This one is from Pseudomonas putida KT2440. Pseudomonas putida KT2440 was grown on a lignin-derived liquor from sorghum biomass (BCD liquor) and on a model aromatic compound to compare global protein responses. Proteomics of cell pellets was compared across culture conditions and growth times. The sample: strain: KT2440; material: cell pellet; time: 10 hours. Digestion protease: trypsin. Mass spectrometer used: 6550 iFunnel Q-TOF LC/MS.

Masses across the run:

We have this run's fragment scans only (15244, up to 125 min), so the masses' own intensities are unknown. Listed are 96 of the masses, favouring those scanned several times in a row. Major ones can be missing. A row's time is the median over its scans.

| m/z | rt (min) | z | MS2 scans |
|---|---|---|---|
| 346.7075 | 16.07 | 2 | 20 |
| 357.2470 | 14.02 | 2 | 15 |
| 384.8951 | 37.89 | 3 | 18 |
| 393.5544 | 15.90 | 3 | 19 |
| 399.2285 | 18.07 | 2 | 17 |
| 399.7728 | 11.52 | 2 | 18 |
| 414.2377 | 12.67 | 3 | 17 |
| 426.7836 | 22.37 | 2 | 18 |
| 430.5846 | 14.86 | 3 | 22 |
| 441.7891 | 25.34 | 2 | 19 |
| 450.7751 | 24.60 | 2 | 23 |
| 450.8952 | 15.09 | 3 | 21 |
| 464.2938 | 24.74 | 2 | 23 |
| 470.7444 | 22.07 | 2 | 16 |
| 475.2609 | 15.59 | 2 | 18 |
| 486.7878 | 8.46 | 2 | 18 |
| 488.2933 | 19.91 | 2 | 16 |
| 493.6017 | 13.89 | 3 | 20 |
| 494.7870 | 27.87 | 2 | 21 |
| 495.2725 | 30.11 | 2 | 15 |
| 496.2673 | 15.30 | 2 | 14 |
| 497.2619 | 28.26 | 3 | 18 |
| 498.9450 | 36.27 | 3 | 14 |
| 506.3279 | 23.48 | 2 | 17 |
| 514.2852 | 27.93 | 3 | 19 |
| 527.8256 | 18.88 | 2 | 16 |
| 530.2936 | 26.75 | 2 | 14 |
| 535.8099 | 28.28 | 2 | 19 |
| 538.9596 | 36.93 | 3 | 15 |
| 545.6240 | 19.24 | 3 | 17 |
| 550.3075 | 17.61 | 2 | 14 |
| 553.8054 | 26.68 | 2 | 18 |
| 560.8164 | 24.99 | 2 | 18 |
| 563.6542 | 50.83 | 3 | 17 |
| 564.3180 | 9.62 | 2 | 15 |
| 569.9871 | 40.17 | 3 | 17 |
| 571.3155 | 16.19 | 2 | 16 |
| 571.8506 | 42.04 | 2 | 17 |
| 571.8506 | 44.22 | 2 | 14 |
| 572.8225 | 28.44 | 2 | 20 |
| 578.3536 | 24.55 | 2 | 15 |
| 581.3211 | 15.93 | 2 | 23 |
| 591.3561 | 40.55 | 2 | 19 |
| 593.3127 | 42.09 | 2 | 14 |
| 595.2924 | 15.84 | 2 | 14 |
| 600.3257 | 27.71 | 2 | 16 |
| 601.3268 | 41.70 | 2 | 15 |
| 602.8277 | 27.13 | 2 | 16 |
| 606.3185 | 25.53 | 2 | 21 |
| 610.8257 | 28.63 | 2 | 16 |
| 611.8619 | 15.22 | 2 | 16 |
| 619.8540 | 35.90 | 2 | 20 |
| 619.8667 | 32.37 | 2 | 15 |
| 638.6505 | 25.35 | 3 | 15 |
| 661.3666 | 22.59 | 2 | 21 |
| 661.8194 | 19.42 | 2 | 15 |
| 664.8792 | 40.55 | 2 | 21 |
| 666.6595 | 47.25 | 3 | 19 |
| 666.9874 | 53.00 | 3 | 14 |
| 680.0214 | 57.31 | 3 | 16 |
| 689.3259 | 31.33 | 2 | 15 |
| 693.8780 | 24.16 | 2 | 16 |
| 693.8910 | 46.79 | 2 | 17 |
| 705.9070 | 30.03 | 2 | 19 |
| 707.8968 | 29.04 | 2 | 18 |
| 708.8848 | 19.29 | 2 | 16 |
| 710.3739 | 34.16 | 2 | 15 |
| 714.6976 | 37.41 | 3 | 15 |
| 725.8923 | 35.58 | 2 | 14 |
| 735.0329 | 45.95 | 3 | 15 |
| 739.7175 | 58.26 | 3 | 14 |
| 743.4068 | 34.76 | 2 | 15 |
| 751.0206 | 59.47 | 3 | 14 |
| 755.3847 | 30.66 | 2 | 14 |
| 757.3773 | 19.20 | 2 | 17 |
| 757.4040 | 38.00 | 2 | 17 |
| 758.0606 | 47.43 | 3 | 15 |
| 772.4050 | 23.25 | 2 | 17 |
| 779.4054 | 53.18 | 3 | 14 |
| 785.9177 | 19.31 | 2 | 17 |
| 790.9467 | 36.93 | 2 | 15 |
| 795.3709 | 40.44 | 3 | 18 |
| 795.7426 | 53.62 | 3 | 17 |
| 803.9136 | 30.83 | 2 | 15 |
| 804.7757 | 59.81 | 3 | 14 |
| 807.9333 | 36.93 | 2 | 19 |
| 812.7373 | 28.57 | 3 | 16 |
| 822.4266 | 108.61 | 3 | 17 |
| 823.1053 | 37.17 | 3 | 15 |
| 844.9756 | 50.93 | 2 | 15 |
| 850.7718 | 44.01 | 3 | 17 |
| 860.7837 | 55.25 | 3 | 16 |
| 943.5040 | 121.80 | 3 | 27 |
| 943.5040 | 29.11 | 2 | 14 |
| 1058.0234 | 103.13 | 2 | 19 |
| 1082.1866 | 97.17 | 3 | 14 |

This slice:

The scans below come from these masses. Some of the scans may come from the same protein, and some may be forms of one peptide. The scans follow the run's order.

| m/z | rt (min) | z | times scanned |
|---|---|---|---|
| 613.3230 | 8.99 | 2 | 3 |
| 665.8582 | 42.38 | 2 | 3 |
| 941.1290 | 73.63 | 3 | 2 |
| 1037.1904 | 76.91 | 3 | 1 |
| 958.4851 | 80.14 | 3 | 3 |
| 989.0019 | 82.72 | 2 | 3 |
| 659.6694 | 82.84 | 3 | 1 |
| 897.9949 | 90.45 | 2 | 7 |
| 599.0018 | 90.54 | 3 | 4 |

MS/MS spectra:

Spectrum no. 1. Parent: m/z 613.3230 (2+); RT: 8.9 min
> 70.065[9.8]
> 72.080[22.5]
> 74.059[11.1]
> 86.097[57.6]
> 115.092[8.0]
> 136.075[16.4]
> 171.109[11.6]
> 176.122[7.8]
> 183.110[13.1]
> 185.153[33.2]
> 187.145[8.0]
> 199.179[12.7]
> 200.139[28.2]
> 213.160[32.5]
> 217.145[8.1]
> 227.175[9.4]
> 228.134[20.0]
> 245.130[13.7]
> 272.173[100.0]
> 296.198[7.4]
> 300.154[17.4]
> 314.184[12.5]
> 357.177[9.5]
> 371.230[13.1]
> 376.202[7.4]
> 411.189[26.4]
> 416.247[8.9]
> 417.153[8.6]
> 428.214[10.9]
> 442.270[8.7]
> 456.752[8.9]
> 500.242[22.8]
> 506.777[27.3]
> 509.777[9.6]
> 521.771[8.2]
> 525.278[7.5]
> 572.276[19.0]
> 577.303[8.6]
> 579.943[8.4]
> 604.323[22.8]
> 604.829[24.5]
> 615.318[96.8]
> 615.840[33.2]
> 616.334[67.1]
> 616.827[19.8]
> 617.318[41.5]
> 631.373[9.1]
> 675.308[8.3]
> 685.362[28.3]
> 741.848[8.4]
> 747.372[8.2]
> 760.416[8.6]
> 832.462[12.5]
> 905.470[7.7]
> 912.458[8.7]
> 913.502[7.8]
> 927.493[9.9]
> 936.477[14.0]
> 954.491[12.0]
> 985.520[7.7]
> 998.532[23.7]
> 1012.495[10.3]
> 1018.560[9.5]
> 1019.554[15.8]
Plausible peptides:
  QVAELINADPR [0.99]
Source protein: Cysteine desulfurase IscS (iscS, Q88PK8)
Assigned peaks:
  272.173 y(2)
  572.276 y(5)
  685.362 y(6)
  927.493 y(8)
  998.532 y(9)
  228.134 b(2)
  428.214 b(4)
  954.491 b(9)
  411.189 b(4)-NH3
  936.477 b(9)-H2O
  200.139 a(2)
  604.323 precursor-H2O++
  604.829 precursor-NH3++
  300.154 internal-VAE
  70.065 imm(P)
  72.080 imm(V)
  86.097 imm(L/I)

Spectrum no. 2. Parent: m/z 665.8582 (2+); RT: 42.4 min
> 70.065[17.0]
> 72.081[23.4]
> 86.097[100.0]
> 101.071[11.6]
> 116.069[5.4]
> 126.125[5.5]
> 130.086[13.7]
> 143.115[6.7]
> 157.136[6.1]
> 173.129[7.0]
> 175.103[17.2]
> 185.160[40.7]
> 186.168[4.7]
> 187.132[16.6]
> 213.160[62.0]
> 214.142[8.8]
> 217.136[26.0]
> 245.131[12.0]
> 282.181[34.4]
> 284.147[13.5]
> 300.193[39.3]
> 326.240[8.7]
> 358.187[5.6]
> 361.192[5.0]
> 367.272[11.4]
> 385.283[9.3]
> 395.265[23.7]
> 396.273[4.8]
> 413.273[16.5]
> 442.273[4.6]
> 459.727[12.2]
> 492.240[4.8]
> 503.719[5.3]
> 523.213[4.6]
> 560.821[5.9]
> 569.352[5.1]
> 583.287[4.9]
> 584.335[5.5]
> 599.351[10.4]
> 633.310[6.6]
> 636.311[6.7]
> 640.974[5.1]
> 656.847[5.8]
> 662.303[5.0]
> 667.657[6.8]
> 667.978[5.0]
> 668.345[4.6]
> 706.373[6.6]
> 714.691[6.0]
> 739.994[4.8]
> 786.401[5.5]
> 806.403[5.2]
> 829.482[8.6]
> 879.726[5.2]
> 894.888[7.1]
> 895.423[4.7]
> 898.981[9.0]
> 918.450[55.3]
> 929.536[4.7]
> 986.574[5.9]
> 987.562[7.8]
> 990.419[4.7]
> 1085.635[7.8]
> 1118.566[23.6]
Plausible peptides:
  LVSIPDTLMWR [0.99]
Source protein: Tyrosine--tRNA ligase (tyrS, Q88QQ2)
Assigned peaks:
  361.192 y(2)
  492.240 y(3)
  706.373 y(5)
  918.450 y(7)
  459.727 y(7)++
  1118.566 y(9)
  213.160 b(2)
  300.193 b(3)
  413.273 b(4)
  282.181 b(3)-H2O
  395.265 b(4)-H2O
  385.283 a(4)
  656.847 precursor-H2O++
  217.136 internal-LM-CO
  245.131 internal-LM
  70.065 imm(P)
  72.081 imm(V)
  86.097 imm(L/I)

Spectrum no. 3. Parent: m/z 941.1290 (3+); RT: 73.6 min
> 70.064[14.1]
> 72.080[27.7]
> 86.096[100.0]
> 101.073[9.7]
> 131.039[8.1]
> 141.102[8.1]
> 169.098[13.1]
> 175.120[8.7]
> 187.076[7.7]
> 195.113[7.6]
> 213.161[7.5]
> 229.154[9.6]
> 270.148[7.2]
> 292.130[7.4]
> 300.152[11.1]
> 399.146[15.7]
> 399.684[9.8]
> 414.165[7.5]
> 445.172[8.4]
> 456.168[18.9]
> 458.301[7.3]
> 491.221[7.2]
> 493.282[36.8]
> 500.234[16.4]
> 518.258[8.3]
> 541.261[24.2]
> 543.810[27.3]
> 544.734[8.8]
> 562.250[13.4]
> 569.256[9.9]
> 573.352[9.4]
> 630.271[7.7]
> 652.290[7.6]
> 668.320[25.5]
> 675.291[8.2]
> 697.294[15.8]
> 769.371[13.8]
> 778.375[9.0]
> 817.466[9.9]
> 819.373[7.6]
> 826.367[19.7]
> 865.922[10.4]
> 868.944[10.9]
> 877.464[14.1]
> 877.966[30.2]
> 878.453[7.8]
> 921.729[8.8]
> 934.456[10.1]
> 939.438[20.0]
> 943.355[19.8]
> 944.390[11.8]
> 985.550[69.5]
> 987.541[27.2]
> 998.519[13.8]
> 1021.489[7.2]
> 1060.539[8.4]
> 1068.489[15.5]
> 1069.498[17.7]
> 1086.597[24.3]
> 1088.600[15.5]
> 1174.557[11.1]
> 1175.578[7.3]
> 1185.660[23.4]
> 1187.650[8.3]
Plausible peptides:
  EGFEVTYLEPGEDGIVTPAMVEAVLR [0.90]
Source protein: Cysteine desulfurase IscS (iscS, Q88PK8)
Assigned peaks:
  175.120 y(1)
  458.301 y(4)
  817.466 y(7)
  985.550 y(9)
  493.282 y(9)++
  1086.597 y(10)
  543.810 y(10)++
  1185.660 y(11)
  877.464 y(17)++
  998.519 y(19)++
  562.250 b(5)
  826.367 b(7)
  939.438 b(8)
  1068.489 b(9)
  868.944 y(17)-NH3++
  445.172 b(4)-H2O
  141.102 internal-PA-CO
  169.098 internal-PA
  213.161 internal-IV
  569.256 internal-PGEDGI
  70.064 imm(P)
  72.080 imm(V)
  86.096 imm(L/I)
  1069.498 b(9) 13C

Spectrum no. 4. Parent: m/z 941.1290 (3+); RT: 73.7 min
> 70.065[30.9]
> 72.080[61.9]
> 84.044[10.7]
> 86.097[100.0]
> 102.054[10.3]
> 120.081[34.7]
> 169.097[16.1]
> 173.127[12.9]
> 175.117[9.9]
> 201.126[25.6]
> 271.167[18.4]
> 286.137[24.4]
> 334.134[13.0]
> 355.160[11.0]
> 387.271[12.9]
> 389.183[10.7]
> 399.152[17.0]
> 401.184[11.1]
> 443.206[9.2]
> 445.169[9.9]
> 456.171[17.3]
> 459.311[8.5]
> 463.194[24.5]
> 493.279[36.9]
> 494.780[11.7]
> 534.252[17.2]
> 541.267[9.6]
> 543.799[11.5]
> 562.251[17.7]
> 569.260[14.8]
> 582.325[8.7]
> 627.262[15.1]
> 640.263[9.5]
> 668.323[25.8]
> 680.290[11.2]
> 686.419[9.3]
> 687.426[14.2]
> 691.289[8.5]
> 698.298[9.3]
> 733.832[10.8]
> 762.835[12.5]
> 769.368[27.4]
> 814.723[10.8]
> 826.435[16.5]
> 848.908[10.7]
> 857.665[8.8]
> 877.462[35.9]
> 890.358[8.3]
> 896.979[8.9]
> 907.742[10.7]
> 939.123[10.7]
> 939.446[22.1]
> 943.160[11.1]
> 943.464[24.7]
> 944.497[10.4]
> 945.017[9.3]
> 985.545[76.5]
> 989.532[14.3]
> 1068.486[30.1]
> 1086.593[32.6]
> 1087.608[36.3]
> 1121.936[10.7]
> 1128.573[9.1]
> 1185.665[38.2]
The same precursor as scan 3 and at about the same time. The peaks in common include scan 3's b(9), y(1), y(9), y(9)++, y(10), y(10)++, y(11) and y(17)++.
Plausible peptides:
  EGFEVTYLEPGEDGIVTPAMVEAVLR [0.90]
Source protein: Cysteine desulfurase IscS (iscS, Q88PK8)
Assigned peaks:
  175.117 y(1)
  387.271 y(3)
  686.419 y(6)
  985.545 y(9)
  493.279 y(9)++
  1086.593 y(10)
  543.799 y(10)++
  1185.665 y(11)
  877.462 y(17)++
  334.134 b(3)
  562.251 b(5)
  939.446 b(8)
  1068.486 b(9)
  989.532 y(19)-H2O++
  445.169 b(4)-H2O
  102.054 a(1)
  534.252 a(5)
  169.097 internal-PA
  286.137 internal-DGI
  399.152 internal-PGED
  401.184 internal-TPAM
  456.171 internal-PGEDG
  569.260 internal-PGEDGI
  70.065 imm(P)
  72.080 imm(V)
  84.044 imm(E-H2O)
  86.097 imm(L/I)
  120.081 imm(F)

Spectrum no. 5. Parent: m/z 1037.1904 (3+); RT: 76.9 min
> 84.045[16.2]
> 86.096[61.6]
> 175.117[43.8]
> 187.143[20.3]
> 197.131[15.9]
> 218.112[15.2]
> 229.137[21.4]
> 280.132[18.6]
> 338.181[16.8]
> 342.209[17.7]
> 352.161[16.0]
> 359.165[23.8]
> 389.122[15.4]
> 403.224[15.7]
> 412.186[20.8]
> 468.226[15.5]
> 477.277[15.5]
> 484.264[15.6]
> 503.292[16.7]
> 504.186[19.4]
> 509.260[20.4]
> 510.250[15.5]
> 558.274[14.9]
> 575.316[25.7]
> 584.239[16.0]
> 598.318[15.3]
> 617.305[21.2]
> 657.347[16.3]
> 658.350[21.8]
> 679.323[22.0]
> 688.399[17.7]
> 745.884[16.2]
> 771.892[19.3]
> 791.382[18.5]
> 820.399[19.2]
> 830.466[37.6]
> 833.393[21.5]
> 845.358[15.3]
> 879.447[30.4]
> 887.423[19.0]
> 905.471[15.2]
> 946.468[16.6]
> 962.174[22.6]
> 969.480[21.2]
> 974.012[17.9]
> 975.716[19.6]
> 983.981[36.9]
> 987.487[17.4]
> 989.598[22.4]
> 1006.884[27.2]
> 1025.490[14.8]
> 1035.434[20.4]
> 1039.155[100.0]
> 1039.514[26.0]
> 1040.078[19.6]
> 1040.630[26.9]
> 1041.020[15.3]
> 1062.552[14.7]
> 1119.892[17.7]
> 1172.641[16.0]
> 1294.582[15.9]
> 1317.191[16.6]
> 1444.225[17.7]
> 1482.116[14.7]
Plausible peptides:
  DDTILVSLMHVNNEVGSINDIAAIGELTR [0.90]
Source protein: Cysteine desulfurase IscS (iscS, Q88PK8)
Assigned peaks:
  175.117 y(1)
  575.316 y(5)
  688.399 y(6)
  830.466 y(8)
  1172.641 y(11)
  558.274 b(5)
  657.347 b(6)
  791.382 b(14)++
  969.480 b(18)++
  84.045 imm(E-H2O)
  86.096 imm(L/I)

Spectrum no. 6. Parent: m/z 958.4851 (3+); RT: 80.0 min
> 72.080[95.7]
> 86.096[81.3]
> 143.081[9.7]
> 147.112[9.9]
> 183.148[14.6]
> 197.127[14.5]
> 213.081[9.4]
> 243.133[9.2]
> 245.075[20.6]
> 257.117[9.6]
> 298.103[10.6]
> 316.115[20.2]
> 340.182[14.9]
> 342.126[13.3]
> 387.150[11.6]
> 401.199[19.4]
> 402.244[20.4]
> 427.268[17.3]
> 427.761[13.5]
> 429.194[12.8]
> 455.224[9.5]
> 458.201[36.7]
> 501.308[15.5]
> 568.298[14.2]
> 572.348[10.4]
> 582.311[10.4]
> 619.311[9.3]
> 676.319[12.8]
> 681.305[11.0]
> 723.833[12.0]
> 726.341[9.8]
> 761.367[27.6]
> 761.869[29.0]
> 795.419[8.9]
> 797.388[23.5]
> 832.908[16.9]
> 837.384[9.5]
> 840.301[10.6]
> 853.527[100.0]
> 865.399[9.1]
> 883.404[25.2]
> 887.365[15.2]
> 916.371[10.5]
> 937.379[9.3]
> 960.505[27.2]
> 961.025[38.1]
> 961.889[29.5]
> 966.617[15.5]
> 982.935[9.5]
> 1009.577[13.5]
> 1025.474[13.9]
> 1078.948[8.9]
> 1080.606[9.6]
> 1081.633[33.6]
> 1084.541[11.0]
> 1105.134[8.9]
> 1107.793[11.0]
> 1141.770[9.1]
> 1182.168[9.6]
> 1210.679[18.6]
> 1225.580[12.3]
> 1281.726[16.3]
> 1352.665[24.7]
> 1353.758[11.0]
Plausible peptides:
  EGELPEDLPEIEVAAAEDLPIAAVLNR [0.90]
Source protein: Tyrosine--tRNA ligase (tyrS, Q88QQ2)
Assigned peaks:
  402.244 y(3)
  501.308 y(4)
  572.348 y(5)
  853.527 y(8)
  427.268 y(8)++
  966.617 y(9)
  1081.633 y(10)
  1210.679 y(11)
  1281.726 y(12)
  316.115 b(3)
  429.194 b(4)
  883.404 b(8)
  298.103 b(3)-H2O
  865.399 b(8)-H2O
  143.081 internal-AA
  243.133 internal-EL
  245.075 internal-ED
  387.150 internal-AAED
  568.298 internal-PEIEV
  681.305 internal-PEDLPE
  72.080 imm(V)
  86.096 imm(L/I)

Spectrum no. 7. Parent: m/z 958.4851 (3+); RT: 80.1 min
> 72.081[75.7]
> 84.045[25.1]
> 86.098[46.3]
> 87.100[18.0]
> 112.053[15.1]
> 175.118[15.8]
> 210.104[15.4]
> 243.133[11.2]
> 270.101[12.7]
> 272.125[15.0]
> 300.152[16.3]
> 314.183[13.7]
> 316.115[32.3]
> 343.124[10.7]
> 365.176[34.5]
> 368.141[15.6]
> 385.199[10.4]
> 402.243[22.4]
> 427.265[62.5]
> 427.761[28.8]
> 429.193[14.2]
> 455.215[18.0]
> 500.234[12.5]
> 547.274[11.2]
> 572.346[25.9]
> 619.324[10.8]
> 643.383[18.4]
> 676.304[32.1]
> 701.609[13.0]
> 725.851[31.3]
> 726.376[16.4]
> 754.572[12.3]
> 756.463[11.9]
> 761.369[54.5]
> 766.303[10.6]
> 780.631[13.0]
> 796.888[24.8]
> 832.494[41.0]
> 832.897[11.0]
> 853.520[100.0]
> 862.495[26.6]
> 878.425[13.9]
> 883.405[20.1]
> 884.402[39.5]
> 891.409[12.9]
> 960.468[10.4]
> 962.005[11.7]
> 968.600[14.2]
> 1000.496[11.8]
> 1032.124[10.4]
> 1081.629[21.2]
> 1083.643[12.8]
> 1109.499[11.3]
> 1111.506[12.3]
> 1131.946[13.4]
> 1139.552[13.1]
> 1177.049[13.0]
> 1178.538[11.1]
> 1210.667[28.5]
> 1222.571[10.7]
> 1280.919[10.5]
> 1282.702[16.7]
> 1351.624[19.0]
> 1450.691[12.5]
Same precursor as scan 6 and at about the same time. The peaks in common include that scan's b(4), b(8), y(3), y(5), y(8), y(8)++, y(10) and y(11).
Plausible peptides:
  EGELPEDLPEIEVAAAEDLPIAAVLNR [0.98]
Source protein: Tyrosine--tRNA ligase (tyrS, Q88QQ2)
Assigned peaks:
  175.118 y(1)
  402.243 y(3)
  572.346 y(5)
  643.383 y(6)
  756.463 y(7)
  853.520 y(8)
  427.265 y(8)++
  1081.629 y(10)
  1210.667 y(11)
  316.115 b(3)
  429.193 b(4)
  883.405 b(8)
  1109.499 b(10)
  1222.571 b(11)
  1351.624 b(12)
  1450.691 b(13)
  243.133 internal-EL
  300.152 internal-GEL
  72.081 imm(V)
  84.045 imm(E-H2O)
  86.098 imm(L/I)

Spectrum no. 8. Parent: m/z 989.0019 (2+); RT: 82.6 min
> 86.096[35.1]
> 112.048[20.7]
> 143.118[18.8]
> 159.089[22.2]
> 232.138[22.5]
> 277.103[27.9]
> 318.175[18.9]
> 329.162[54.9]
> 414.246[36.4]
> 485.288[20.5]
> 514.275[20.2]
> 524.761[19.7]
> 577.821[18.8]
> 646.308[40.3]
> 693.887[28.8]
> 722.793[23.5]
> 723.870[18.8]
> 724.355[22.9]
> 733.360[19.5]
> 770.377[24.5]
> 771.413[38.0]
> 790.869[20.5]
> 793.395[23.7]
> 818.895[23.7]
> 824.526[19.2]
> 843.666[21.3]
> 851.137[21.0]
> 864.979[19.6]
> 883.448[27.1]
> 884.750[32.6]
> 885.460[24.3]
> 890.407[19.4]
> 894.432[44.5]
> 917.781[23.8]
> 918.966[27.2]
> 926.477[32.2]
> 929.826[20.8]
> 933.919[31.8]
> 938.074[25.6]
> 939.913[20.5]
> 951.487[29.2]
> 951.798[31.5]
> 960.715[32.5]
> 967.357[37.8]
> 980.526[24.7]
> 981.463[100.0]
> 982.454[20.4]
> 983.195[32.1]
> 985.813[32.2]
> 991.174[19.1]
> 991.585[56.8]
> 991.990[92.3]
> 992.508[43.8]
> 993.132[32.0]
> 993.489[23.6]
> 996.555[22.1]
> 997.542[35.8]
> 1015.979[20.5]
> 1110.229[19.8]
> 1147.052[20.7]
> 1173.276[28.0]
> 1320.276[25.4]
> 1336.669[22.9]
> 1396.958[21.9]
Plausible peptides:
  AAWLAQELLSTFADDLGR [0.70]
  AAWLAQELLSTFGDDLAR [0.20]
Source protein: Selenoprotein (PP_4513, Q88EF2), if the peptide is right
Assigned peaks under the best match:
  232.138 y(2)
  646.308 y(6)
  793.395 y(7)
  894.432 y(8)
  981.463 y(9)
  1336.669 y(12)
  329.162 b(3)
  770.377 b(7)
  996.555 b(9)
  723.870 y(13)-H2O++
  724.355 y(13)-NH3++
  86.096 imm(L/I)
  159.089 imm(W)

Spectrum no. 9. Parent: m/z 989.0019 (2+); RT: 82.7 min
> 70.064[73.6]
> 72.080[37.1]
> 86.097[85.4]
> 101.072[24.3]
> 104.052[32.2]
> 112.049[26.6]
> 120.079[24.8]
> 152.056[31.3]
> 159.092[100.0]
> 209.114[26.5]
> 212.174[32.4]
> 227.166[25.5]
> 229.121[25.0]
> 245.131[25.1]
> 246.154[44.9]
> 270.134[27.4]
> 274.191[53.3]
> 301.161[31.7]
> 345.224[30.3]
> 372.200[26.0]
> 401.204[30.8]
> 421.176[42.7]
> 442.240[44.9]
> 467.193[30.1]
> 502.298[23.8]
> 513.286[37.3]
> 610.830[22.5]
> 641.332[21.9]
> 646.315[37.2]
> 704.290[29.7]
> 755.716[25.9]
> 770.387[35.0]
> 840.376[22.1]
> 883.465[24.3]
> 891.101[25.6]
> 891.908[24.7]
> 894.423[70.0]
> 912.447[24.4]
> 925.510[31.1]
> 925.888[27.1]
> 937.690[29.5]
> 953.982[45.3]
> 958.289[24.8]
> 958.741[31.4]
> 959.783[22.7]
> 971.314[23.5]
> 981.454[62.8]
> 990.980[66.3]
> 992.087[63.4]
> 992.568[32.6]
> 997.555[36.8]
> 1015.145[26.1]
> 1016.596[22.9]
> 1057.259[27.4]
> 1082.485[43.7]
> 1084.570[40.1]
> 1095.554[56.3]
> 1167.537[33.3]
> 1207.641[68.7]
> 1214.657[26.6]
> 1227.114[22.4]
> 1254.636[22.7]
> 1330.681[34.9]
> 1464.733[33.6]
Plausible peptides:
  AAWLAQELLSTFGDDLAR [0.80]
  AAWLAQELLSTFADDLGR [0.10]
Assigned peaks under the best match:
  246.154 y(2)
  646.315 y(6)
  894.423 y(8)
  981.454 y(9)
  1207.641 y(11)
  1464.733 y(13)
  442.240 b(4)
  513.286 b(5)
  641.332 b(6)
  770.387 b(7)
  883.465 b(8)
  301.161 a(3)
  86.097 imm(L/I)
  101.072 imm(Q)
  120.079 imm(F)
  159.092 imm(W)

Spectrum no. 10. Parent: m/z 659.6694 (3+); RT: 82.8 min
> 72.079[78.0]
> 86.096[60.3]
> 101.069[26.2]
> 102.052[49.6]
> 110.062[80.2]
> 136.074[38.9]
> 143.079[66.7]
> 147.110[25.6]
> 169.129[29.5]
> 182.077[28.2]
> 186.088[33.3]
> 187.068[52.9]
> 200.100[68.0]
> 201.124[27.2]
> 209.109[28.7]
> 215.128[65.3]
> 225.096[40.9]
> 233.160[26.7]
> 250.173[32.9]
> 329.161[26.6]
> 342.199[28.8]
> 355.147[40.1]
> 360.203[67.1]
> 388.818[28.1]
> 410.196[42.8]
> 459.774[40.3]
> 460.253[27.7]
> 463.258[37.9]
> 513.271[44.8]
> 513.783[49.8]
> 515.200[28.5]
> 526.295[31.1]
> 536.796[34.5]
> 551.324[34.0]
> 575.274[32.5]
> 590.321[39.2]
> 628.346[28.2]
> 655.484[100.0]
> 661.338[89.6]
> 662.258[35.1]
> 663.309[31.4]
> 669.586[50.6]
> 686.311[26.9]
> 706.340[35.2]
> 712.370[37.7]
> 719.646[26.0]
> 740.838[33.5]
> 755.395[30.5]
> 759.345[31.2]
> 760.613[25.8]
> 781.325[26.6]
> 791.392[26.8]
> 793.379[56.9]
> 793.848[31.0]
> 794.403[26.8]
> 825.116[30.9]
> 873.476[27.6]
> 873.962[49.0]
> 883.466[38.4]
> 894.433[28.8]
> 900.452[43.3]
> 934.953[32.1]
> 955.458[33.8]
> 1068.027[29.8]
Plausible peptides:
  AAWLAQELLSTFADDLGR [0.90]
Source protein: Selenoprotein (PP_4513, Q88EF2)
Assigned peaks:
  460.253 y(4)
  575.274 y(5)
  793.379 y(7)
  894.433 y(8)
  143.079 b(2)
  329.161 b(3)
  883.466 b(8)
  86.096 imm(L/I)
  101.069 imm(Q)

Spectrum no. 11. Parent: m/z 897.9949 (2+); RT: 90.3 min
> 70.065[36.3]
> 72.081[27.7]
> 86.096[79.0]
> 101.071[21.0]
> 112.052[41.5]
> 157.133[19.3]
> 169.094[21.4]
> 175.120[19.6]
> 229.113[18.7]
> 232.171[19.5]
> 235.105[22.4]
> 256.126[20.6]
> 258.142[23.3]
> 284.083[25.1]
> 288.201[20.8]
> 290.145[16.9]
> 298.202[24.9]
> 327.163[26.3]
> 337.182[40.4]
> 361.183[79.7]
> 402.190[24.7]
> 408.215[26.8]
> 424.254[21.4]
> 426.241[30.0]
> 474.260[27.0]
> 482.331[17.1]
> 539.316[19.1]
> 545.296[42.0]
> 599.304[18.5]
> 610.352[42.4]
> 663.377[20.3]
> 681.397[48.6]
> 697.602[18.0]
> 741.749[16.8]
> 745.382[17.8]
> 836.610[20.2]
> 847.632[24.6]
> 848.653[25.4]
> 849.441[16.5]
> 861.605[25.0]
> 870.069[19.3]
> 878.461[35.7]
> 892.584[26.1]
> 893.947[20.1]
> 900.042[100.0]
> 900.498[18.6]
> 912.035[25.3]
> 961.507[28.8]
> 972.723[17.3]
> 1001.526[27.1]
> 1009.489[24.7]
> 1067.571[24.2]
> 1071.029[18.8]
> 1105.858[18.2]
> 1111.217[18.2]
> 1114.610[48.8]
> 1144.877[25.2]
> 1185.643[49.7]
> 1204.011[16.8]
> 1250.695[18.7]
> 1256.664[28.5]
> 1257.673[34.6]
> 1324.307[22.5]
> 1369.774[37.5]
Plausible peptides:
  APASVLAALDDLLAIADR [0.99]
Source protein: ATP phosphoribosyltransferase regulatory subunit (hisZ, Q88DD7)
Assigned peaks:
  175.120 y(1)
  290.145 y(2)
  361.183 y(3)
  474.260 y(4)
  545.296 y(5)
  1001.526 y(9)
  1114.610 y(10)
  1185.643 y(11)
  1256.664 y(12)
  1369.774 y(13)
  169.094 b(2)
  327.163 b(4)
  426.241 b(5)
  539.316 b(6)
  610.352 b(7)
  681.397 b(8)
  1250.695 b(13)
  663.377 b(8)-H2O
  256.126 internal-PAS
  258.142 internal-ASV
  70.065 imm(P)
  72.081 imm(V)
  86.096 imm(L/I)
  1257.673 y(12) 13C

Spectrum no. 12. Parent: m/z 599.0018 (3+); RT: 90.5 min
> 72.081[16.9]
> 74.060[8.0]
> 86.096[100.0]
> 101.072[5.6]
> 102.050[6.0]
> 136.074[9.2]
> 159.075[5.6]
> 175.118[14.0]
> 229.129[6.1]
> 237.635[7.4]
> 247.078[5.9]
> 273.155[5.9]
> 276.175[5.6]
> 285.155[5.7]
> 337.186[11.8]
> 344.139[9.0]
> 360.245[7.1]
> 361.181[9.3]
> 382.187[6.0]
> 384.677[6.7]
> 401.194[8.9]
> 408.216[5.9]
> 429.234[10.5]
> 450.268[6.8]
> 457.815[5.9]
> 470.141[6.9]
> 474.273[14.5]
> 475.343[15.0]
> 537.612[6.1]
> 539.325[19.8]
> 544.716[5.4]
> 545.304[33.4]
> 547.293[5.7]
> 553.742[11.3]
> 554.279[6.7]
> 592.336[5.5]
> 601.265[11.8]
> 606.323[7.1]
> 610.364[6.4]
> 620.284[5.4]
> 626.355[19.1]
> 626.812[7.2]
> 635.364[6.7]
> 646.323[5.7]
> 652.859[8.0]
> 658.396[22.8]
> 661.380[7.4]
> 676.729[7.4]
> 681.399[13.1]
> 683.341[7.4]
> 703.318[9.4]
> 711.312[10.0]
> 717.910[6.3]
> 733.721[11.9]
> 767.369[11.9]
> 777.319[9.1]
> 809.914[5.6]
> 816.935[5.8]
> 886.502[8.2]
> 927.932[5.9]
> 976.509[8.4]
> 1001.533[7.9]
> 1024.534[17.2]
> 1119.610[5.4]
Same neutral mass as scan 11, in a different charge state and at about the same time. Recurring here: that scan's b(6), b(7), b(8), y(1), y(3), y(4), y(5) and y(9).
Plausible peptides:
  APASVLAALDDLLAIADR [0.99]
Source protein: ATP phosphoribosyltransferase regulatory subunit (hisZ, Q88DD7)
Assigned peaks:
  175.118 y(1)
  361.181 y(3)
  474.273 y(4)
  237.635 y(4)++
  545.304 y(5)
  273.155 y(5)++
  658.396 y(6)
  886.502 y(8)
  1001.533 y(9)
  539.325 b(6)
  610.364 b(7)
  681.399 b(8)
  1024.534 b(11)
  592.336 b(7)-H2O
  1119.610 b(12)-H2O
  159.075 internal-AS
  72.081 imm(V)
  86.096 imm(L/I)

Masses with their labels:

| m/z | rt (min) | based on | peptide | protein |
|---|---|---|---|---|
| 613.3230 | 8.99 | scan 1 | QVAELINADPR | iscS |
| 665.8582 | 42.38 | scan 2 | LVSIPDTLMWR | tyrS |
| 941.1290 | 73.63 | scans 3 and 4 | EGFEVTYLEPGEDGIVTPAMVEAVLR | iscS |
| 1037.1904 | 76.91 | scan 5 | DDTILVSLMHVNNEVGSINDIAAIGELTR | iscS |
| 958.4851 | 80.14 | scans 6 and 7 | EGELPEDLPEIEVAAAEDLPIAAVLNR | tyrS |
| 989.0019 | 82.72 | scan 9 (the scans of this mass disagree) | AAWLAQELLSTFGDDLAR (uncertain) | - |
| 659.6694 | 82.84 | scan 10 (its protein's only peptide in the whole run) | AAWLAQELLSTFADDLGR | Selenoprotein (Q88EF2) (rests on one peptide) |
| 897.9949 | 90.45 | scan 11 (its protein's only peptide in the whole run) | APASVLAALDDLLAIADR | hisZ (rests on one peptide) |
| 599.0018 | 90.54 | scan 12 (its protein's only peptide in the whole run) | APASVLAALDDLLAIADR | hisZ (rests on one peptide) |

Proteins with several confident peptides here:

- Scans 1, 3, 4 and 5: 3 peptides of Cysteine desulfurase IscS (iscS, Q88PK8). These scans cover residues 57-67 and 117-171 of its 404 residues.
- Scans 2, 6 and 7: 2 peptides of Tyrosine--tRNA ligase (tyrS, Q88QQ2). These scans cover residues 248-258 and 318-344 of its 399 residues.